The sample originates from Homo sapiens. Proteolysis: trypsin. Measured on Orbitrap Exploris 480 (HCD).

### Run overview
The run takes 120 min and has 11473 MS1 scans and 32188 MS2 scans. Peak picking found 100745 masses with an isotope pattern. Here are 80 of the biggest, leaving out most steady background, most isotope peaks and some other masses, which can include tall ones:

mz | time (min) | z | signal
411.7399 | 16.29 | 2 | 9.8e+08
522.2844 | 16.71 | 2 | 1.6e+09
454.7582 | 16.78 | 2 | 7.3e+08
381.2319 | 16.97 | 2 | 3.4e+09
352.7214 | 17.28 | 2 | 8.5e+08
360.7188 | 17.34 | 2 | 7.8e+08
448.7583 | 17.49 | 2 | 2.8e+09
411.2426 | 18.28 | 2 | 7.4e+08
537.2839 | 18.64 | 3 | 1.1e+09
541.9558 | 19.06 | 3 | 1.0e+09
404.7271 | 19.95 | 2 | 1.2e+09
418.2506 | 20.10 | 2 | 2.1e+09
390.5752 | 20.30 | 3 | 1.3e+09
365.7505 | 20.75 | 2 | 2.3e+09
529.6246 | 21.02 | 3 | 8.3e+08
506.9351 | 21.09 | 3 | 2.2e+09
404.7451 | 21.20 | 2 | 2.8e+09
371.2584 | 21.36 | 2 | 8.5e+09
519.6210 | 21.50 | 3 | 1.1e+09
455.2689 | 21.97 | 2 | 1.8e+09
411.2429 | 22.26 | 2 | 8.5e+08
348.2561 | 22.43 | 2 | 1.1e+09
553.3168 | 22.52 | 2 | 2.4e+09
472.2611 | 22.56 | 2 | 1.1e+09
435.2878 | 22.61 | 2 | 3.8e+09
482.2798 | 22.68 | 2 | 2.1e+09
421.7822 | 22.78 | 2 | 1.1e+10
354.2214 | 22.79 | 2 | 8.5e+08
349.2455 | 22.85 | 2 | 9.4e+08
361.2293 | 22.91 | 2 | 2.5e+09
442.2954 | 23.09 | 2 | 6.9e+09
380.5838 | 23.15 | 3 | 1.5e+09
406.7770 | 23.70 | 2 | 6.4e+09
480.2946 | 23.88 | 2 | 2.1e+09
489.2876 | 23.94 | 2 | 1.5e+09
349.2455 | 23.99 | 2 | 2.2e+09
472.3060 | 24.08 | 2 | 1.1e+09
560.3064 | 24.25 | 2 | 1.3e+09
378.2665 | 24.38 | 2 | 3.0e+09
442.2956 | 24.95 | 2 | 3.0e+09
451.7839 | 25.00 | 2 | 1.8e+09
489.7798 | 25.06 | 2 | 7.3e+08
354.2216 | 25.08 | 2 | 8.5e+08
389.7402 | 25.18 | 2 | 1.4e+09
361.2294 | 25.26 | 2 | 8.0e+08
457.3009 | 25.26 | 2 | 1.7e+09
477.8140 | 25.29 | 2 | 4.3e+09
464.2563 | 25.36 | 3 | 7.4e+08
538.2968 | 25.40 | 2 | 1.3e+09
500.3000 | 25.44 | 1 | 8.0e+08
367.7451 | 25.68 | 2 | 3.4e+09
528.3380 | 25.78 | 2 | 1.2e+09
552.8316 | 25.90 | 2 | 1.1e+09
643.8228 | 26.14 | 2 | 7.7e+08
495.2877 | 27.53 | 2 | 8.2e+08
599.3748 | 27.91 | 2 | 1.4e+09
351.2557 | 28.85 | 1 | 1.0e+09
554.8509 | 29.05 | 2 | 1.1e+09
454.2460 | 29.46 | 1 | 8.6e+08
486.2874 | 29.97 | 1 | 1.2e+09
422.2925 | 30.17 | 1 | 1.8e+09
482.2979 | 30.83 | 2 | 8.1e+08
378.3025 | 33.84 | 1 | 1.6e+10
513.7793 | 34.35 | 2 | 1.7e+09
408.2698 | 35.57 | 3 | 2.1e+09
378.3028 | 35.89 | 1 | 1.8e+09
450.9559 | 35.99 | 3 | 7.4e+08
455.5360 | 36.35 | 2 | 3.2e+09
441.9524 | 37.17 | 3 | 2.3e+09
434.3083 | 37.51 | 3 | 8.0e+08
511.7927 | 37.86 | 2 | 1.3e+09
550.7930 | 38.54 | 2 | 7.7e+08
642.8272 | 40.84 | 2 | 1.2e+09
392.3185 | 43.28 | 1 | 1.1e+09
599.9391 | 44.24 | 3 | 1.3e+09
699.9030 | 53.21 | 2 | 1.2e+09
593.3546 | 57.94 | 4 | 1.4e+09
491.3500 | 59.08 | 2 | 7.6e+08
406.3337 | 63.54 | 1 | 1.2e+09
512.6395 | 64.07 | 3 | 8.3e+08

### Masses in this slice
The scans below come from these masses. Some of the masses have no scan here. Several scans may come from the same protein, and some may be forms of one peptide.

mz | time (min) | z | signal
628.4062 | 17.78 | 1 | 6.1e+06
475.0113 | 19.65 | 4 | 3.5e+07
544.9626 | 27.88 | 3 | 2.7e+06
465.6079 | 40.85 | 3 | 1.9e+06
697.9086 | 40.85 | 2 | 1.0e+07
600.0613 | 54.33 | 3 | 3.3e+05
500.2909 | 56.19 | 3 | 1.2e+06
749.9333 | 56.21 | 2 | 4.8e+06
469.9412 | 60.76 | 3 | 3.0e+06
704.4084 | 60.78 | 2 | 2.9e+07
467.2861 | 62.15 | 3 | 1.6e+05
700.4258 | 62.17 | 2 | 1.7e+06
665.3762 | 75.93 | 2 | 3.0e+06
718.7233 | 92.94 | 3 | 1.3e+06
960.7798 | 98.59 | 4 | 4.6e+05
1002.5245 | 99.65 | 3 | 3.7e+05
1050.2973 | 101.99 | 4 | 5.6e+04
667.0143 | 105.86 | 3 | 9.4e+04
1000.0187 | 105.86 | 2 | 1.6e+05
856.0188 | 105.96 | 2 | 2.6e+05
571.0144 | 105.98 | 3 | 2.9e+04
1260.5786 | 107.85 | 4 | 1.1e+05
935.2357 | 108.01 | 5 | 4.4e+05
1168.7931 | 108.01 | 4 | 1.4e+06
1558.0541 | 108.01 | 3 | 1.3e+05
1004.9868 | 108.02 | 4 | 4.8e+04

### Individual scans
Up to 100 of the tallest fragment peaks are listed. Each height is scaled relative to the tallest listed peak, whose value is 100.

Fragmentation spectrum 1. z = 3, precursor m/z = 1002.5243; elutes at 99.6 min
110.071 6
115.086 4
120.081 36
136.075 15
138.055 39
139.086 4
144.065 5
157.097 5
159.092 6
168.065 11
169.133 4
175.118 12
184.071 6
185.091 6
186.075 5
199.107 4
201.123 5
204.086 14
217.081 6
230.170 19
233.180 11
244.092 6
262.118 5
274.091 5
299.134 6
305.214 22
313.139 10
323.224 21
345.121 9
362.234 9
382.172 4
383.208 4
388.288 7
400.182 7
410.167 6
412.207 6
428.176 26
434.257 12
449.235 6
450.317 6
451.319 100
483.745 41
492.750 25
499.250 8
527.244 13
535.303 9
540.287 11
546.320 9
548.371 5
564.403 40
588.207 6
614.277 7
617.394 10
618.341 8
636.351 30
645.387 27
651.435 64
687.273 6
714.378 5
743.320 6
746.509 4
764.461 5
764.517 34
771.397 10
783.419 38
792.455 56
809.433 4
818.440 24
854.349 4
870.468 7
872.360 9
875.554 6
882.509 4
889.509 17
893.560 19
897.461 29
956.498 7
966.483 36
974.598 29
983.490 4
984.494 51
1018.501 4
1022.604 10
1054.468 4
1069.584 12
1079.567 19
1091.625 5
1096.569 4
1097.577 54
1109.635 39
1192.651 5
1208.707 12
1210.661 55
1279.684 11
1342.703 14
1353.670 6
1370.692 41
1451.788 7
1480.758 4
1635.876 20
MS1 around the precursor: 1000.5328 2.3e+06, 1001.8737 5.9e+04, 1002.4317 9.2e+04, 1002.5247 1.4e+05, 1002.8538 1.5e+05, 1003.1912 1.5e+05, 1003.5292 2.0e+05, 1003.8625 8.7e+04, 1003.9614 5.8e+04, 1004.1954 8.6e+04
Plausible peptides:
- [+304.2071]-ETTFNSLLC[+57.0215]PSGGEVSEELSLK[+304.2071] [99%]
From: Alpha-2-macroglobulin (A2M, P01023)
Peak annotations: imm F (120.081); internal PS-CO (157.097); internal PS (185.091); internal SL (201.123); internal SE (217.081); internal GGE (244.092); internal FN (262.118); internal PSGG (299.134); tag ion (305.214); internal C[+57.0215]PS (345.121); internal PSGGE (428.176); b_1 (434.257); y_1 (451.319); internal PSGGEV (527.244); b_2 (535.303); y_7-H2O++ (546.320); y_2 (564.403); b_3-H2O (618.341); b_3 (636.351); y_3 (651.435); y_4-H2O (746.509); y_4 (764.517); b_4 (783.419); y_13-H2O++ (809.433); y_13++ (818.440); y_5-H2O (875.554); y_5 (893.560); b_5 (897.461); a_6 (956.498); b_6-H2O (966.483); b_6 (984.494); y_6 (1022.604); a_7 (1069.584); b_7-H2O (1079.567); y_7-H2O (1091.625); b_7 (1097.577); y_7 (1109.635); b_8-H2O (1192.651); y_8 (1208.707); b_8 (1210.661); a_9 (1342.703); b_9-NH3 (1353.670); b_9 (1370.692); y_11 (1451.788); y_13 (1635.876)

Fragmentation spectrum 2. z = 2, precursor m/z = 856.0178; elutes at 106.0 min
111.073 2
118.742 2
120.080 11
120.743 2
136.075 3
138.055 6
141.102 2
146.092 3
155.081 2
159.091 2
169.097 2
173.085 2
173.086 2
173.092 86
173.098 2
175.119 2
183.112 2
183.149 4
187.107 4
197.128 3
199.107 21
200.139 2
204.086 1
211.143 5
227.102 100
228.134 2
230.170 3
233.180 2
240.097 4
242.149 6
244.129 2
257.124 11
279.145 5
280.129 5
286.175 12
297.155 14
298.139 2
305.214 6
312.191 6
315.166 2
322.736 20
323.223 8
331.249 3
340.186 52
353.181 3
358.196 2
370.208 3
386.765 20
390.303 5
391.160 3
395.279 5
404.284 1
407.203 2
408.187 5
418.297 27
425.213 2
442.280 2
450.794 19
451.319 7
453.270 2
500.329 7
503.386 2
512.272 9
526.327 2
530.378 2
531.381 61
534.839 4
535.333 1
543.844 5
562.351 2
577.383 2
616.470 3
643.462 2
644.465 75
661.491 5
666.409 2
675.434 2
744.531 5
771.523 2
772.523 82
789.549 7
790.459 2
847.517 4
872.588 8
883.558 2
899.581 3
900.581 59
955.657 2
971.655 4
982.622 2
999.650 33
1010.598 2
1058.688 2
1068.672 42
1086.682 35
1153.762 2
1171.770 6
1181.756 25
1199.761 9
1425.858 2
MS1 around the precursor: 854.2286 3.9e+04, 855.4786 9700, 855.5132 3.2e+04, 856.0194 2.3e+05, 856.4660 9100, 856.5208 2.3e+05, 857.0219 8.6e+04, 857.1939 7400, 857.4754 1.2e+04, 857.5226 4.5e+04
Plausible peptides:
- [+304.2071]-LLLQQVSLPELPG [99%]
From: Alpha-2-macroglobulin (A2M, P01023)
Peak annotations: y_2-H2O (155.081); internal VS-H2O (169.097); y_2 (173.092); internal LP-CO (183.149); internal VS (187.107); internal PE-CO (199.107); internal QV-CO (200.139); internal LP (211.143); internal PE (227.102); internal QV (228.134); internal LQ (242.149); internal QQ (257.124); y_3 (286.175); internal QVS-H2O (297.155); tag ion (305.214); internal QVS (315.166); internal LPE (340.186); internal LQQ (370.208); a_1 (390.303); b_1 (418.297); internal LPEL (453.270); a_2 (503.386); y_5 (512.272); b_2 (531.381); a_3 (616.470); b_3 (644.465); a_4 (744.531); b_4 (772.523); a_5 (872.588); b_5-NH3 (883.558); b_5 (900.581); a_6 (971.655); b_6-NH3 (982.622); b_6 (999.650); a_7 (1058.688); b_7-H2O (1068.672); b_7 (1086.682); a_8 (1171.770); b_8-H2O (1181.756); b_8 (1199.761); b_10 (1425.858)

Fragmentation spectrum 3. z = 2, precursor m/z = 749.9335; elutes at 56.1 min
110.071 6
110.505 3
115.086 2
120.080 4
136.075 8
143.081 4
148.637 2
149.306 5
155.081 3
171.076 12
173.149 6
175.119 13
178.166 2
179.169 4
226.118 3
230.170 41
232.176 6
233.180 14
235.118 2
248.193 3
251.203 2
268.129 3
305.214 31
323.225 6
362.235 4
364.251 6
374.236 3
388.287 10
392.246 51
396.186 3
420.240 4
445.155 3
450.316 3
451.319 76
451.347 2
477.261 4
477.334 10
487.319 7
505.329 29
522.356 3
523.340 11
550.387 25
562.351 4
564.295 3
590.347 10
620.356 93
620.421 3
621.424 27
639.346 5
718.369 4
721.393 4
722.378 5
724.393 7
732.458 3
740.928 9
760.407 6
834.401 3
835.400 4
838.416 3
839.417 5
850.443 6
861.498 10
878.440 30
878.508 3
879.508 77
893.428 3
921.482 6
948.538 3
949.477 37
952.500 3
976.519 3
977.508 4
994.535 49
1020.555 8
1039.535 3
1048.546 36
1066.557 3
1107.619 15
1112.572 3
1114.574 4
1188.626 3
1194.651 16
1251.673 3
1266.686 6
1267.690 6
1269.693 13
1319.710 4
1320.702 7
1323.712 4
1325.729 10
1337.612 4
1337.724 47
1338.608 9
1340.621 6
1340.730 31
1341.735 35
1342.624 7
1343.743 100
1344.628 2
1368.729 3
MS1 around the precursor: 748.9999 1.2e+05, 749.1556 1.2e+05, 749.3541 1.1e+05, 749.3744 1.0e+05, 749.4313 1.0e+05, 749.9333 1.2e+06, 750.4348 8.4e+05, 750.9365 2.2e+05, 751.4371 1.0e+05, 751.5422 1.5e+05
Plausible peptides:
- [+304.2071]-SLN[+0.9840]EEAVK[+304.2071] [99%]
From: Alpha-2-macroglobulin (A2M, P01023)
Peak annotations: tag ion (305.214); a_1 (364.251); b_1 (392.246); internal N[+0.9840]EEA (445.155); y_1 (451.319); a_2 (477.334); b_2-H2O (487.319); b_2 (505.329); y_2 (550.387); b_3 (620.356); y_3 (621.424); y_4-H2O (732.458); precursor-H2O++ (740.928); a_5 (850.443); y_5-H2O (861.498); b_5 (878.440); y_5 (879.508); a_6 (921.482); b_6 (949.477); y_6-H2O (976.519); y_6-NH3 (977.508); y_6 (994.535); a_7 (1020.555); b_7 (1048.546); y_7 (1107.619)

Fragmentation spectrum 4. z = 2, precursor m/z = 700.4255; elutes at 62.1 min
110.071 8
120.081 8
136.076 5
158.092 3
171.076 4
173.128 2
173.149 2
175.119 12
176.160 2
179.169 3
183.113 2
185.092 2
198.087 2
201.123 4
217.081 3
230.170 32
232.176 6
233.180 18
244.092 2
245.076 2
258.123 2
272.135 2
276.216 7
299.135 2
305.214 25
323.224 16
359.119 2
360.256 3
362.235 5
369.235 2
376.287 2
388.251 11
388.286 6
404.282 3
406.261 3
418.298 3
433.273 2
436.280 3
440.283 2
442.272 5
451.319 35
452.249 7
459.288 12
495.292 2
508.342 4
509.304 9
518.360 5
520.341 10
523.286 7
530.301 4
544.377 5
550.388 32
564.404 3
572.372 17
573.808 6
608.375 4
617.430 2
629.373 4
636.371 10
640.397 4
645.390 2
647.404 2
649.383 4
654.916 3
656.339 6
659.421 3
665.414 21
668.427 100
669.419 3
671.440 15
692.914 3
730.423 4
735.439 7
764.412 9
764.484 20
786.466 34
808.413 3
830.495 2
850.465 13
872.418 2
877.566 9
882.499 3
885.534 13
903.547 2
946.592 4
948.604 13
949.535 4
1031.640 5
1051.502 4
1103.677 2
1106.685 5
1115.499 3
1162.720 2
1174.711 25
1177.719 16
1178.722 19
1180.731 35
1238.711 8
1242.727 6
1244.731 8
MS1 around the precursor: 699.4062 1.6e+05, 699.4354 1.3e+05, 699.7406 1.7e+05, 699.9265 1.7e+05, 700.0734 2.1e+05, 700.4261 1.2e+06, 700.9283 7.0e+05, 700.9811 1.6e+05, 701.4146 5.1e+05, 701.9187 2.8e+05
Plausible peptides:
- [+304.2071]-M[+15.9949]AIVDVK[+304.2071] [99%]
From: Alpha-2-macroglobulin (A2M, P01023)
Peak annotations: tag ion (305.214); y_1 (451.319); b_1 (452.249); b_2-CH4SO (459.288); a_2 (495.292); b_2 (523.286); y_2 (550.388); b_3-CH4SO (572.372); a_3 (608.375); b_3 (636.371); y_3-H2O (647.404); y_3 (665.414); precursor-CH4SO++ (668.427); b_4-CH4SO (671.440); b_4 (735.439); y_4 (764.484); b_5-CH4SO (786.466); b_5 (850.465); y_5 (877.566); b_6-CH4SO (885.534); y_6 (948.604); b_6 (949.535)

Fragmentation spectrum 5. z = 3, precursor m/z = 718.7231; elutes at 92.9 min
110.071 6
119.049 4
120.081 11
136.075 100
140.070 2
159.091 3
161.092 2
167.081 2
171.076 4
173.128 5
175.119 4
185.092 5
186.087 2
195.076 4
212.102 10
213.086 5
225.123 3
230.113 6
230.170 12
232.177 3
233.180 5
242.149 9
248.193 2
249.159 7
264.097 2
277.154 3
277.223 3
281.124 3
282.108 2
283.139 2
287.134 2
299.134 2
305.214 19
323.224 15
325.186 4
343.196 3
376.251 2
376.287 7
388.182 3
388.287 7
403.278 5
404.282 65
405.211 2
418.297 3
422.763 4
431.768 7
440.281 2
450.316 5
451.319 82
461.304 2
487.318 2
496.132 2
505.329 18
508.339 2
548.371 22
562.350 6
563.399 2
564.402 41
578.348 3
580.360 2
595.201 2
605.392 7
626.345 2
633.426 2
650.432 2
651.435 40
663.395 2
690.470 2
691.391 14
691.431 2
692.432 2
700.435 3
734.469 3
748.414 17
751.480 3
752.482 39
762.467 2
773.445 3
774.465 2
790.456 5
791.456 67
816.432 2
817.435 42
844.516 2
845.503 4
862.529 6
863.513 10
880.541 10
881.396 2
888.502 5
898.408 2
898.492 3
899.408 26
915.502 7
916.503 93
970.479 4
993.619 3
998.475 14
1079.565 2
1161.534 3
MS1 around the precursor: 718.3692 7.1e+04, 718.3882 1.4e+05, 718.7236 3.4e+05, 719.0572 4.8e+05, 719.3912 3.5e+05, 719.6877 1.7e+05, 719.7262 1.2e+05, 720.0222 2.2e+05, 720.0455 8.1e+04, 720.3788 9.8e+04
Plausible peptides:
- [+304.2071]-VTGEGC[+47.9847]VYLQTSLK[+304.2071] [90%]
From: Alpha-2-macroglobulin (A2M, P01023)
Peak annotations: imm Y (136.075); internal QT-H2O (212.102); internal QT (230.113); internal LQ (242.149); internal YL-CO (249.159); internal YL (277.154); tag ion (305.214); internal LQT-H2O (325.186); internal LQT (343.196); a_1 (376.287); b_1 (404.282); internal YLQ (405.211); y_5-H2O++ (431.768); y_1 (451.319); b_2-H2O (487.318); b_2 (505.329); b_3 (562.350); y_2 (564.402); y_3-H2O (633.426); y_3 (651.435); a_4 (663.395); b_4 (691.391); y_4-H2O (734.469); b_5 (748.414); y_4 (752.482); y_5-H2O (862.529); y_5-NH3 (863.513); y_5 (880.541); b_6-H2O (881.396); b_6 (899.408); a_7 (970.479); y_6 (993.619); b_7 (998.475); b_8 (1161.534)

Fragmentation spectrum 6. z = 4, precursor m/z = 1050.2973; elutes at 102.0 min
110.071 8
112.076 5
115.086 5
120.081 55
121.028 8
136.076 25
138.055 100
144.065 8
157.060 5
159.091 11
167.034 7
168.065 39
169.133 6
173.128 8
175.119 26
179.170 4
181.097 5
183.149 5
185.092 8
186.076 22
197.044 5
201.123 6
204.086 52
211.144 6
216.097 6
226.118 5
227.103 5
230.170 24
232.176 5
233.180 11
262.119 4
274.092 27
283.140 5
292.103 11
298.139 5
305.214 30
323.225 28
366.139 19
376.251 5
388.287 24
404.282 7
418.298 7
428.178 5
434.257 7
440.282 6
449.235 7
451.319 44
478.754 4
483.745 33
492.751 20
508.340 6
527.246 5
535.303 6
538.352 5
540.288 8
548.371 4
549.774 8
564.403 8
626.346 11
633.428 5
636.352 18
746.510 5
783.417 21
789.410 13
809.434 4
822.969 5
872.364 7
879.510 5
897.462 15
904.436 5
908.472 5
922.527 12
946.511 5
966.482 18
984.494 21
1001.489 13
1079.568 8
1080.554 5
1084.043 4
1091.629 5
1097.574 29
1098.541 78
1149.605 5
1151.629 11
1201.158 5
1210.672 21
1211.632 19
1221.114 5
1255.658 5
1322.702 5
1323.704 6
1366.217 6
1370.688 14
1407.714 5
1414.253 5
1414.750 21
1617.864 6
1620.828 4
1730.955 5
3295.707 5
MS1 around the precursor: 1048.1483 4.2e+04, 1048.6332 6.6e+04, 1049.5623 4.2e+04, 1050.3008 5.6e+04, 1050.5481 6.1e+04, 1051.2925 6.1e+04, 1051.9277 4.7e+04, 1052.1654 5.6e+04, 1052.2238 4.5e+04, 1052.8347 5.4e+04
Relative to scan 1, the neutral mass is about 1192.61 Da heavier. Shared peaks include that scan's b_2, b_3, b_4, b_5, b_6, b_7, b_8 and b_9. Shifted by that mass, divided by the ion's charge: that scan's y_13++ to 1414.750 (y_24++ here).
Plausible peptides:
- [+304.2071]-ETTFNSLLC[+57.0215]PSGGEVSEELSLK[+304.2071]LPPN[+0.9840]VVEESAR [98%]
From: Alpha-2-macroglobulin (A2M, P01023)
Peak annotations: imm F (120.081); y_1 (175.119); tag ion (305.214); internal PSGGE (428.178); b_1 (434.257); internal PSGGEV (527.246); b_2 (535.303); y_10++ (549.774); internal SLK[+304.2071] (633.428); b_3 (636.352); internal LSLK[+304.2071] (746.510); b_4 (783.417); y_7 (789.410); b_5 (897.462); y_8 (904.436); y_14++ (922.527); b_6-H2O (966.482); b_6 (984.494); y_9 (1001.489); b_7-H2O (1079.568); b_7-NH3 (1080.554); b_7 (1097.574); y_10 (1098.541); y_18++ (1151.629); y_19++ (1201.158); b_8 (1210.672); y_11 (1211.632); y_22++ (1322.702); y_23++ (1366.217); b_9 (1370.688); y_24++ (1414.750)

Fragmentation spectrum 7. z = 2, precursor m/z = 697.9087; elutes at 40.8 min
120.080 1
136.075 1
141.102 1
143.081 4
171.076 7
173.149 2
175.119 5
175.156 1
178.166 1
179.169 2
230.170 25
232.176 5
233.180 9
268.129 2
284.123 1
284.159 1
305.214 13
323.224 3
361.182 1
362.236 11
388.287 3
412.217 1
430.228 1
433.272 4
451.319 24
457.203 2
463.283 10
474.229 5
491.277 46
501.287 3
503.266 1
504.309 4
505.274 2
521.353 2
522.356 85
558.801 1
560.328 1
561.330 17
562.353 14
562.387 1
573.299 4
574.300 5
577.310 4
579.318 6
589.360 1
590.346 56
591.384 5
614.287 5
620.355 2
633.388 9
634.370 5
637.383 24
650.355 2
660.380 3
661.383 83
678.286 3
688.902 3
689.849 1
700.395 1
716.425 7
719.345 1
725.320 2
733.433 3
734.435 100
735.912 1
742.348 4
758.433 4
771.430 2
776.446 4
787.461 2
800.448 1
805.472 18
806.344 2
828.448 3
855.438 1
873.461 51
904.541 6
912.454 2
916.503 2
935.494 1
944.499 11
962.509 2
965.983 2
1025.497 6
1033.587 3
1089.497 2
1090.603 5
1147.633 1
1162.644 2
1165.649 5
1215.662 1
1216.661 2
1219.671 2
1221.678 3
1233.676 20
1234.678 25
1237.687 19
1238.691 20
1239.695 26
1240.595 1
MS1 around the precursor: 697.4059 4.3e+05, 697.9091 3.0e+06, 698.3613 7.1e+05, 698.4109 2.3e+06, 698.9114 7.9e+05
Plausible peptides:
- [+304.2071]-GEVAPDAK[+304.2071] [99%]
From: Galectin-1 (LGALS1, P09382)
Peak annotations: internal APD (284.123); tag ion (305.214); b_1 (362.236); y_1 (451.319); a_2 (463.283); b_2 (491.277); y_2 (522.356); a_3 (562.353); b_3 (590.346); y_3-NH3 (620.355); a_4 (633.388); y_3 (637.383); b_4 (661.383); precursor-H2O++ (688.902); y_4-H2O (716.425); y_4 (734.435); b_5 (758.433); y_5-H2O (787.461); y_5 (805.472); b_6 (873.461); y_6 (904.541); a_7 (916.503); b_7 (944.499); y_7 (1033.587)

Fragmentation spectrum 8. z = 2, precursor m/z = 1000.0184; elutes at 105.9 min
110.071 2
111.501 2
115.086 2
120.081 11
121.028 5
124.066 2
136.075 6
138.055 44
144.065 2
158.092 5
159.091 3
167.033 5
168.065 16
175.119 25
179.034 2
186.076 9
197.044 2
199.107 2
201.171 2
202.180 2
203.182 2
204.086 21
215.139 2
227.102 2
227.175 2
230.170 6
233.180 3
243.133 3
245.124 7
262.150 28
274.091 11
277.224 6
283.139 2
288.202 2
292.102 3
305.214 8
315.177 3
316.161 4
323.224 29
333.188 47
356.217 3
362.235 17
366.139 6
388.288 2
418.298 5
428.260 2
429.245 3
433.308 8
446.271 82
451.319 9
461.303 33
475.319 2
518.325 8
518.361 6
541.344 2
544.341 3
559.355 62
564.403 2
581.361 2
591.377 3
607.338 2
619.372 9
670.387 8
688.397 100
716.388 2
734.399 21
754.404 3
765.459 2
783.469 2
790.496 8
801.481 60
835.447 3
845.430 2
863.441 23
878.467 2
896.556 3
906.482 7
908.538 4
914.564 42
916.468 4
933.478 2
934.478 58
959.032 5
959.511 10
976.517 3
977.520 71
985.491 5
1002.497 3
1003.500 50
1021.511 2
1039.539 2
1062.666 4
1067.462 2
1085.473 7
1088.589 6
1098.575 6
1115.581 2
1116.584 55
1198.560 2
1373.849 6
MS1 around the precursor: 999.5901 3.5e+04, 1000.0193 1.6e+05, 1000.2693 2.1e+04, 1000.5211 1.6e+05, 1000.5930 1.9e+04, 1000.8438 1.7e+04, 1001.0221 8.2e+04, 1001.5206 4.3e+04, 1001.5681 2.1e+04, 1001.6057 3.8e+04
Plausible peptides:
- [+304.2071]-GVGTDEAC[+47.9847]LIEILASR [90%]
From: Annexin A11 (ANXA11, P50995)
Peak annotations: y_1-NH3 (158.092); y_1 (175.119); internal IE-CO (215.139); internal LI (227.175); internal IE (243.133); y_2-NH3 (245.124); y_2 (262.150); tag ion (305.214); y_3-H2O (315.177); y_3-NH3 (316.161); y_3 (333.188); internal LIE (356.217); b_1 (362.235); y_4-H2O (428.260); y_4-NH3 (429.245); a_2 (433.308); y_4 (446.271); b_2 (461.303); b_3 (518.325); y_5-H2O (541.344); y_5 (559.355); a_4 (591.377); b_4 (619.372); y_6-H2O (670.387); y_6 (688.397); b_5-H2O (716.388); b_5 (734.399); y_7-H2O (783.469); y_7 (801.481); a_6 (835.447); b_6-H2O (845.430); b_6 (863.441); y_8-H2O (896.556); a_7 (906.482); y_8 (914.564); b_7-H2O (916.468); b_7 (934.478); b_8-H2O (1067.462); b_8 (1085.473); b_9 (1198.560)

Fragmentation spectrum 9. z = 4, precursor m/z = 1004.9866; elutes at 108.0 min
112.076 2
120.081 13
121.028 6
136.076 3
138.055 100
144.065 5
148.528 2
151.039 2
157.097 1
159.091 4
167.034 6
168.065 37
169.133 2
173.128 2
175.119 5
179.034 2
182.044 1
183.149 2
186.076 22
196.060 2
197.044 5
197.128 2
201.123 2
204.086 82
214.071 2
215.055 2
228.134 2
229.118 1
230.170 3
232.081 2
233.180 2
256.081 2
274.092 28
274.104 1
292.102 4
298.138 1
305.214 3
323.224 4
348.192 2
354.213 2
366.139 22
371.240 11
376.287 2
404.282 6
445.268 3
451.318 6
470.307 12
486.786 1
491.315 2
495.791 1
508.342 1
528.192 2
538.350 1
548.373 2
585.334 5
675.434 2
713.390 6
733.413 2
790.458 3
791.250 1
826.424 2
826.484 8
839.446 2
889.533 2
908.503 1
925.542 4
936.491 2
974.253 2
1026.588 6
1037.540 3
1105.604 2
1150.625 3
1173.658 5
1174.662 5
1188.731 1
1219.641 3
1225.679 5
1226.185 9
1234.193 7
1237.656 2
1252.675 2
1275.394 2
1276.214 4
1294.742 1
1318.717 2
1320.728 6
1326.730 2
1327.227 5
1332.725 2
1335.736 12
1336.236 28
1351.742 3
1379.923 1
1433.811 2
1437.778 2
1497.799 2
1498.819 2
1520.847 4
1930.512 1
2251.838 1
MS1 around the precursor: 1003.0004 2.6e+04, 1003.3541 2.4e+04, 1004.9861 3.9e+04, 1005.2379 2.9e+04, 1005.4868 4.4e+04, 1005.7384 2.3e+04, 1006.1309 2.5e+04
Plausible peptides:
- [+304.2071]-VSN[+1548.5448]QTLSLFFTVLQDVPVR via the M+1 peak [90%]
From: Alpha-2-macroglobulin (A2M, P01023)
Peak annotations: imm F (120.081); oxonium HexNAc fragment (138.055); oxonium HexNAc fragment (144.065); oxonium HexNAc-2H2O (168.065); internal VP-CO (169.133); internal LS-CO (173.128); y_1 (175.119); oxonium HexNAc-H2O (186.076); internal VP (197.128); internal LS (201.123); oxonium HexNAc (204.086); oxonium NeuAc-H2O (274.092); oxonium NeuAc (292.102); tag ion (305.214); y_6-H2O++ (348.192); y_3-NH3 (354.213); oxonium HexHexNAc (366.139); y_3 (371.240); a_1 (376.287); b_1 (404.282); y_4 (470.307); b_2 (491.315); oxonium Hex2HexNAc (528.192); y_5 (585.334); y_6 (713.390); b_4 (733.413); y_7 (826.484); y_8 (925.542); y_9 (1026.588); y_10 (1173.658); y_10 iso1 (1174.662); Y0++ (1234.193); b_9 (1294.742); y_11 (1320.728); Y1++ (1335.736); Y1++ iso1 (1336.236); y_12 (1433.811); y_13 (1520.847)

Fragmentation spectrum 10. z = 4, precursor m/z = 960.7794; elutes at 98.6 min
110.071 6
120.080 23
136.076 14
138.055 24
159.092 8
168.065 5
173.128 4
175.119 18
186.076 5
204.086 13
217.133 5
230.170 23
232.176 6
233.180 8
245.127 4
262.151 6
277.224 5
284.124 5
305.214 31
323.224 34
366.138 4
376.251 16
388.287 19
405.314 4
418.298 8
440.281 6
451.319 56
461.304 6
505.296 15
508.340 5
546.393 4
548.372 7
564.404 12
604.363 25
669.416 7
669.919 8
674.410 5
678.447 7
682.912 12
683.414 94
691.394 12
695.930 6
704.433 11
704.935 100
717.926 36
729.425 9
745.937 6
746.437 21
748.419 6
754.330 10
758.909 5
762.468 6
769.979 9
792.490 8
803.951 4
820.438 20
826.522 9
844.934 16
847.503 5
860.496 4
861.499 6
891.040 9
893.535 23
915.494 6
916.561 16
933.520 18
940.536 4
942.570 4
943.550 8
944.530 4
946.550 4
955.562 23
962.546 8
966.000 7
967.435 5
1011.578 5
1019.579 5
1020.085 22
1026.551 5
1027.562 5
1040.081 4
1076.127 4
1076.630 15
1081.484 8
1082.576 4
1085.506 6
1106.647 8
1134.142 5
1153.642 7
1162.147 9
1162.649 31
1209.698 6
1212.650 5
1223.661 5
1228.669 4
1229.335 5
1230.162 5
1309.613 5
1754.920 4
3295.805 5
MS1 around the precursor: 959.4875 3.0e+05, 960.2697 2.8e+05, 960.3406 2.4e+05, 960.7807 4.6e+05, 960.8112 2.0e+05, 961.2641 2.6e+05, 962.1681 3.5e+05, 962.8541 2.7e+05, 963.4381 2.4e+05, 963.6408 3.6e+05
Plausible peptides:
- [+304.2071]-AEVSELK[+304.2071]C[+47.9847]GDLEEELK[+304.2071]NVTNNLK[+304.2071] [90%]
From: Tropomyosin alpha-4 chain (TPM4, P67936)
Peak annotations: tag ion (305.214); b_1 (376.251); y_1 (451.319); b_2 (505.296); y_2-H2O (546.393); y_2 (564.404); b_3 (604.363); b_7-H2O++ (674.410); y_3 (678.447); b_7++ (683.414); b_4 (691.394); b_8++ (758.909); internal SELK[+304.2071] (762.468); y_8++ (769.979); y_4 (792.490); b_5 (820.438); y_9++ (826.522); b_10++ (844.934); y_10++ (891.040); y_5 (893.535); b_6 (933.520); y_11-H2O++ (946.550); y_11++ (955.562); b_12++ (966.000); y_12-NH3++ (1011.578); y_12++ (1020.085); y_13++ (1076.630); y_7 (1106.647); y_14++ (1134.142); y_15-H2O++ (1153.642); y_15++ (1162.649)

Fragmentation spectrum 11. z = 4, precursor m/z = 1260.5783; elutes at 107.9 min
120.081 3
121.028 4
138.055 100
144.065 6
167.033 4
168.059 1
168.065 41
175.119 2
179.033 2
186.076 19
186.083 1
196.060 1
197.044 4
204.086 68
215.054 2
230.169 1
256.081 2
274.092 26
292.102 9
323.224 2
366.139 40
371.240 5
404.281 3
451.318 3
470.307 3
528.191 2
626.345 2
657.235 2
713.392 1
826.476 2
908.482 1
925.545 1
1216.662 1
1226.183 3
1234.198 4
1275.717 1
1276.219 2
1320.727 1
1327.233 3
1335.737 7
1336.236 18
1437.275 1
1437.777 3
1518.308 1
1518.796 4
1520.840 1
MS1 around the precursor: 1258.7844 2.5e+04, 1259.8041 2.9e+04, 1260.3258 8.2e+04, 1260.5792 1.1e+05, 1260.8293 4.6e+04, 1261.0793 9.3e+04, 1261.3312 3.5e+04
Plausible peptides:
- [+304.2071]-VSN[+2569.9046]QTLSLFFTVLQDVPVR via the M+2 peak [90%]
From: Alpha-2-macroglobulin (A2M, P01023)
Peak annotations: imm F (120.081); oxonium HexNAc fragment (138.055); oxonium HexNAc fragment (144.065); oxonium HexNAc-2H2O (168.065); y_1 (175.119); oxonium HexNAc-H2O (186.076); oxonium HexNAc (204.086); oxonium NeuAc-H2O (274.092); oxonium NeuAc (292.102); oxonium HexHexNAc (366.139); y_3 (371.240); b_1 (404.281); y_4 (470.307); oxonium Hex2HexNAc (528.191); oxonium HexHexNAcNeuAc (657.235); y_6 (713.392); y_7 (826.476); y_8 (925.545); Y0++ (1234.198); y_11 (1320.727); Y1++ (1335.737); Y1++ iso1 (1336.236); Y2++ (1437.275); Y2++ iso1 (1437.777); Y3++ (1518.308); y_13 (1520.840)

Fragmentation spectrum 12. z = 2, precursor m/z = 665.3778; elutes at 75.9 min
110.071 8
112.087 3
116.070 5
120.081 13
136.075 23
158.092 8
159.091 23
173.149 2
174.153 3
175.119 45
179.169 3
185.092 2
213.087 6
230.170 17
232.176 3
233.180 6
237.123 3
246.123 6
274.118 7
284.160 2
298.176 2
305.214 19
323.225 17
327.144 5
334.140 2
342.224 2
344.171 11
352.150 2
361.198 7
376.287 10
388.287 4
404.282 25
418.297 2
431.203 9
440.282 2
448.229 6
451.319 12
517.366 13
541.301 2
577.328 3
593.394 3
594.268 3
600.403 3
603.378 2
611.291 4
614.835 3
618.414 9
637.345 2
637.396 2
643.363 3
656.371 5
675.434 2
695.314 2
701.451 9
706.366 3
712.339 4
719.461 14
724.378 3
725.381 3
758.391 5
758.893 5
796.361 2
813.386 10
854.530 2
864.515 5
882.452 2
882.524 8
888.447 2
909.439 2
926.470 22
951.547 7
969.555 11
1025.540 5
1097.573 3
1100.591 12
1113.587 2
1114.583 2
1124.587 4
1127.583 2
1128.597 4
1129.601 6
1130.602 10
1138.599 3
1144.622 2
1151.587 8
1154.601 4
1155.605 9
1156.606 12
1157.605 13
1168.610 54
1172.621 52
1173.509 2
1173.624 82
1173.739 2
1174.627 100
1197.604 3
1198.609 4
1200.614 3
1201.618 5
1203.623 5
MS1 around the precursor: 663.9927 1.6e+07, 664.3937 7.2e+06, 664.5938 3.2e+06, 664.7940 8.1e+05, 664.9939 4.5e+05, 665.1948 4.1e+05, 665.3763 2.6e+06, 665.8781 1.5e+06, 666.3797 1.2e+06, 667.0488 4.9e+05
Plausible peptides:
- [+304.2071]-VLTTYSWR [99%]
From: Matrix metalloproteinase-23 (MMP23B, O75900)
Peak annotations: imm R-NH3 (112.087); imm Y (136.075); y_1-NH3 (158.092); imm W (159.091); y_1 (175.119); tag ion (305.214); internal TYS-H2O (334.140); y_2-NH3 (344.171); internal TYS (352.150); y_2 (361.198); a_1 (376.287); b_1 (404.282); y_3-NH3 (431.203); y_3 (448.229); b_2 (517.366); y_4-NH3 (594.268); b_3-H2O (600.403); y_4 (611.291); b_3 (618.414); precursor-H2O++ (656.371); y_5-NH3 (695.314); b_4-H2O (701.451); y_5 (712.339); b_4 (719.461); y_6-NH3 (796.361); y_6 (813.386); a_5 (854.530); b_5-H2O (864.515); b_5 (882.524); y_7-NH3 (909.439); y_7 (926.470); b_6-H2O (951.547); b_6 (969.555)

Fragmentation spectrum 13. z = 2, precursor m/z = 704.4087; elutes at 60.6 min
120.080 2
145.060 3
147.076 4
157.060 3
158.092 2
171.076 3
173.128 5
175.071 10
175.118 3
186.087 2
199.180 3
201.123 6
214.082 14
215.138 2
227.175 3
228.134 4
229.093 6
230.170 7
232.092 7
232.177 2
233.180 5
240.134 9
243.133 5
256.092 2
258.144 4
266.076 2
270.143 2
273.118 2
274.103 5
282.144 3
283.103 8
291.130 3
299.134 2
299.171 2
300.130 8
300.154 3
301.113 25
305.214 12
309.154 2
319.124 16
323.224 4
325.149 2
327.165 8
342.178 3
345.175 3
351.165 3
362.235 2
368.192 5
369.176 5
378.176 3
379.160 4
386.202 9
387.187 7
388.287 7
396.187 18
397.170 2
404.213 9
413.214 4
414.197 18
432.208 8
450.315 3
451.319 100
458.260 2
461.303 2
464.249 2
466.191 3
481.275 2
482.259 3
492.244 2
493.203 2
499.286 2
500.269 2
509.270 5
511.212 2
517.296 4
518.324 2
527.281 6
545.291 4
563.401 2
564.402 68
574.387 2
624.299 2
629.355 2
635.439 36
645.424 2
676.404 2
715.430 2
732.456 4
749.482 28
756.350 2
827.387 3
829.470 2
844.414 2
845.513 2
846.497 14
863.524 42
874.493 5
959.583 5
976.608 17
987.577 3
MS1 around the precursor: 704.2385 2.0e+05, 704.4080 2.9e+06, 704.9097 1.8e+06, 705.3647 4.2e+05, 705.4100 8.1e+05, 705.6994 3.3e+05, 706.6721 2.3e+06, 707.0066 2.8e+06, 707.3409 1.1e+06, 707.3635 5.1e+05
Plausible peptides:
- SSGSLLNNAIK[+304.2071] [99%]
From: Alpha-2-macroglobulin (A2M, P01023) (or a close relative)
Peak annotations: internal SG (145.060); a_2 (147.076); b_2-H2O (157.060); internal NA-CO (158.092); internal SL-CO (173.128); b_2 (175.071); internal NA (186.087); internal LL-CO (199.180); internal SL (201.123); b_3-H2O (214.082); internal LL (227.175); internal LN (228.134); internal NN (229.093); b_3 (232.092); internal GSL-H2O (240.134); internal GSL (258.144); a_4 (291.130); internal NAI (299.171); internal NNA (300.130); b_4-H2O (301.113); tag ion (305.214); b_4 (319.124); internal LNN (342.178); internal SGSL (345.175); a_5 (404.213); internal LNNA (413.214); b_5-H2O (414.197); b_5 (432.208); y_1 (451.319); a_6 (517.296); b_6-H2O (527.281); b_6 (545.291); y_2 (564.402); y_3 (635.439); y_4-NH3 (732.456); y_4 (749.482); b_8-NH3 (756.350); b_9-NH3 (827.387); b_9 (844.414); y_5-NH3 (846.497); y_5 (863.524); y_6-NH3 (959.583); y_6 (976.608)

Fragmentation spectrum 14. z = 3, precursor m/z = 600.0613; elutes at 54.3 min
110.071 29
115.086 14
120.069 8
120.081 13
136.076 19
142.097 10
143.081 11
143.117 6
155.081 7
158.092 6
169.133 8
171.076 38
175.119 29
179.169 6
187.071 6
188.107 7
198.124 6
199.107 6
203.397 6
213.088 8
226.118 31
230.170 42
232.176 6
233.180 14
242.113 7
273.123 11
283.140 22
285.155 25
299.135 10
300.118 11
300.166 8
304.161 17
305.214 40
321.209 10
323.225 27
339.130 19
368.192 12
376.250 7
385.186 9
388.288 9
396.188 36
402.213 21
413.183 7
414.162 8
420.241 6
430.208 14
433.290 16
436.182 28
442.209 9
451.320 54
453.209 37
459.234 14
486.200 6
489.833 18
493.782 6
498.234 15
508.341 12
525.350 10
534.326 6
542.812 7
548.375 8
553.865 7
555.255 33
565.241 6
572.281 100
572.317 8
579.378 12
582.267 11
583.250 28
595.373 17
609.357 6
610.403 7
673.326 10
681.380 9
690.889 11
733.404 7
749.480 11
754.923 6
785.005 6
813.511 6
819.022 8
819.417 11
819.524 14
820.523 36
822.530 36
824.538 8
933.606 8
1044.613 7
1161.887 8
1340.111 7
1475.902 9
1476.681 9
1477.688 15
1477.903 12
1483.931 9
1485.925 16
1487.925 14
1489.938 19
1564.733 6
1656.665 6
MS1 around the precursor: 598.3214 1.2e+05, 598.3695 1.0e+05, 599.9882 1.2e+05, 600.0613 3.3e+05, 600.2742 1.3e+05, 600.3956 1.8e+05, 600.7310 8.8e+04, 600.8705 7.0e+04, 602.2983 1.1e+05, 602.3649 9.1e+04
Plausible peptides:
- [+304.2071]-K[+304.2071]QIAGLQK[+304.2071] [90%]
From: PTB domain-containing engulfment adapter protein 1 (GULP1, Q9UBP9)
Peak annotations: tag ion (305.214); b_2++ (433.290); y_1 (451.320); b_3++ (489.833); b_4++ (525.350); b_5++ (553.865); y_2 (579.378); b_6++ (610.403); y_4 (749.480); y_5 (820.523); y_6 (933.606)

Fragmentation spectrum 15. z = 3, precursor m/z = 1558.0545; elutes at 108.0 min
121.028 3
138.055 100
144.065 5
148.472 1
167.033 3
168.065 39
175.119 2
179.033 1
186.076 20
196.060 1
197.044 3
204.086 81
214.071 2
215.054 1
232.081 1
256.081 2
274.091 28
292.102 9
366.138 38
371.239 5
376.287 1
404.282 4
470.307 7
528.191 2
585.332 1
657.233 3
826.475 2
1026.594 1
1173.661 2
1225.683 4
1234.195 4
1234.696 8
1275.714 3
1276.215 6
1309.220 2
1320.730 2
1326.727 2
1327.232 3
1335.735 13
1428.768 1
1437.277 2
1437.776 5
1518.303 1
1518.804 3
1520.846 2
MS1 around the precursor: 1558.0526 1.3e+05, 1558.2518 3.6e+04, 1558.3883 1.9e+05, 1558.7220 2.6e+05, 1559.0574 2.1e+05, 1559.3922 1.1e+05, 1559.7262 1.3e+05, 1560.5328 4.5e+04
Plausible peptides:
- [+304.2071]-VSN[+2204.7724]QTLSLFFTVLQDVPVR [90%]
From: Alpha-2-macroglobulin (A2M, P01023)
Peak annotations: oxonium HexNAc fragment (138.055); oxonium HexNAc fragment (144.065); oxonium HexNAc-2H2O (168.065); y_1 (175.119); oxonium HexNAc-H2O (186.076); oxonium HexNAc (204.086); oxonium NeuAc-H2O (274.091); oxonium NeuAc (292.102); oxonium HexHexNAc (366.138); y_3 (371.239); a_1 (376.287); b_1 (404.282); y_4 (470.307); oxonium Hex2HexNAc (528.191); y_5 (585.332); oxonium HexHexNAcNeuAc (657.233); y_7 (826.475); y_9 (1026.594); y_10 (1173.661); Y0++ (1234.195); Y0++ iso1 (1234.696); y_11 (1320.730); Y1++ (1335.735); Y2++ (1437.277); Y2++ iso1 (1437.776); Y3++ (1518.303); Y3++ iso1 (1518.804); y_13 (1520.846)

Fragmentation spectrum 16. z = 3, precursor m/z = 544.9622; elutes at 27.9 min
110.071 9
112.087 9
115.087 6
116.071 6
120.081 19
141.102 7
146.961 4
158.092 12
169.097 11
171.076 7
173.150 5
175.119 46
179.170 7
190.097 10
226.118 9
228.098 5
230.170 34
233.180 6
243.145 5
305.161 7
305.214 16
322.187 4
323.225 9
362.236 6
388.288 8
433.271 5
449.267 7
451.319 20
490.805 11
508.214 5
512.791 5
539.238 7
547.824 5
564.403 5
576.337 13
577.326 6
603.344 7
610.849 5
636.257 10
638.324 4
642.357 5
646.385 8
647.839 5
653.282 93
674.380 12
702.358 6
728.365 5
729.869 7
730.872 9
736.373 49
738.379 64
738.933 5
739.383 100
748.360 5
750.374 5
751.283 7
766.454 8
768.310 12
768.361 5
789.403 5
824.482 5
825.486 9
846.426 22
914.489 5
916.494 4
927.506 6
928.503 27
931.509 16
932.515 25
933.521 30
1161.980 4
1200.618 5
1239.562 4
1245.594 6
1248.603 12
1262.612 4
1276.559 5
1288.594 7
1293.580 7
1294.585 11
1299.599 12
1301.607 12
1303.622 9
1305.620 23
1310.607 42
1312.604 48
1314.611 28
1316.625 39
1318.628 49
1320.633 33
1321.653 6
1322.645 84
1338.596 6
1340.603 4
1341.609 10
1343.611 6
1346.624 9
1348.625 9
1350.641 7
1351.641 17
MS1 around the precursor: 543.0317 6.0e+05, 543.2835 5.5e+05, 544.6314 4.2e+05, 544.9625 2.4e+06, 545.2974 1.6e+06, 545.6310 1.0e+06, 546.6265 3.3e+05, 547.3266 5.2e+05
Plausible peptides:
- [+304.2071]-QK[+304.2071]DNGC[+57.0215]FR [99%]
From: Alpha-2-macroglobulin (A2M, P01023) (or a close relative)
Peak annotations: imm R-NH3 (112.087); imm F (120.081); y_1-NH3 (158.092); y_1 (175.119); y_2-NH3 (305.161); tag ion (305.214); y_2 (322.187); b_1 (433.271); b_3++ (490.805); y_4 (539.238); b_4++ (547.824); b_5++ (576.337); y_5-NH3 (636.257); b_6-NH3++ (647.839); y_5 (653.282); y_6-NH3 (751.283); y_6 (768.310); y_7 (1200.618)

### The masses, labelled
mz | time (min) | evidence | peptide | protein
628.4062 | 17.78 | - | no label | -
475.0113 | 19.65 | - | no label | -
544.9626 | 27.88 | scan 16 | [+304.2071]-QK[+304.2071]DNGC[+57.0215]FR | A2M (or a close relative)
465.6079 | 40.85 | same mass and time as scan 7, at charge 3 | [+304.2071]-GEVAPDAK[+304.2071] | LGALS1
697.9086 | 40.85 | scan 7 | [+304.2071]-GEVAPDAK[+304.2071] | LGALS1
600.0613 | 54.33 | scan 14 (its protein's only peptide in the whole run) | [+304.2071]-K[+304.2071]QIAGLQK[+304.2071] | GULP1 (rests on one peptide)
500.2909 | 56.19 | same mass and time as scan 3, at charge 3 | [+304.2071]-SLN[+0.9840]EEAVK[+304.2071] | A2M
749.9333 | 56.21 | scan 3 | [+304.2071]-SLN[+0.9840]EEAVK[+304.2071] | A2M
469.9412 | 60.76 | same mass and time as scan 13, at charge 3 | SSGSLLNNAIK[+304.2071] | A2M (or a close relative)
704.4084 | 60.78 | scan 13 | SSGSLLNNAIK[+304.2071] | A2M (or a close relative)
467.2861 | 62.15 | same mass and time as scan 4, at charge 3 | [+304.2071]-M[+15.9949]AIVDVK[+304.2071] | A2M
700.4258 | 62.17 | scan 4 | [+304.2071]-M[+15.9949]AIVDVK[+304.2071] | A2M
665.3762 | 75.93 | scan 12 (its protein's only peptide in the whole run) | [+304.2071]-VLTTYSWR | MMP23B (rests on one peptide)
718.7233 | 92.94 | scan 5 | [+304.2071]-VTGEGC[+47.9847]VYLQTSLK[+304.2071] | A2M
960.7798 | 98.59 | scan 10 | [+304.2071]-AEVSELK[+304.2071]C[+47.9847]GDLEEELK[+304.2071]NVTNNLK[+304.2071] | TPM4
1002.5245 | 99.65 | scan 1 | [+304.2071]-ETTFNSLLC[+57.0215]PSGGEVSEELSLK[+304.2071] | A2M
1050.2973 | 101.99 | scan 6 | [+304.2071]-ETTFNSLLC[+57.0215]PSGGEVSEELSLK[+304.2071]LPPN[+0.9840]VVEESAR | A2M
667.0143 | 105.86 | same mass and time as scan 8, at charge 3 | [+304.2071]-GVGTDEAC[+47.9847]LIEILASR | ANXA11
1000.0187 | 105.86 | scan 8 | [+304.2071]-GVGTDEAC[+47.9847]LIEILASR | ANXA11
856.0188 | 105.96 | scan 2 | [+304.2071]-LLLQQVSLPELPG | A2M
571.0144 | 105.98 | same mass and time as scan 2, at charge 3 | [+304.2071]-LLLQQVSLPELPG | A2M
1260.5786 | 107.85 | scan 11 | [+304.2071]-VSN[+2569.9046]QTLSLFFTVLQDVPVR via the M+2 peak | A2M
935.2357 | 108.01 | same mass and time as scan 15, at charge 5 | [+304.2071]-VSN[+2204.7724]QTLSLFFTVLQDVPVR | A2M
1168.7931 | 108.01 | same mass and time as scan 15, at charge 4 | [+304.2071]-VSN[+2204.7724]QTLSLFFTVLQDVPVR | A2M
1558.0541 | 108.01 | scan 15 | [+304.2071]-VSN[+2204.7724]QTLSLFFTVLQDVPVR | A2M
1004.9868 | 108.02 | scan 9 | [+304.2071]-VSN[+1548.5448]QTLSLFFTVLQDVPVR via the M+1 peak | A2M

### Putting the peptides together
- Scans 1, 2, 3, 4, 5, 6, 9, 11, 13, 15 and 16: 9 peptides of Alpha-2-macroglobulin (A2M, P01023). These scans cover residues 913-945, 1074-1092, 1169-1176, 1298-1310, 1316-1329, 1378-1384 and 1422-1440 of its 1474 residues. 2 of the peptides could also come from a close relative.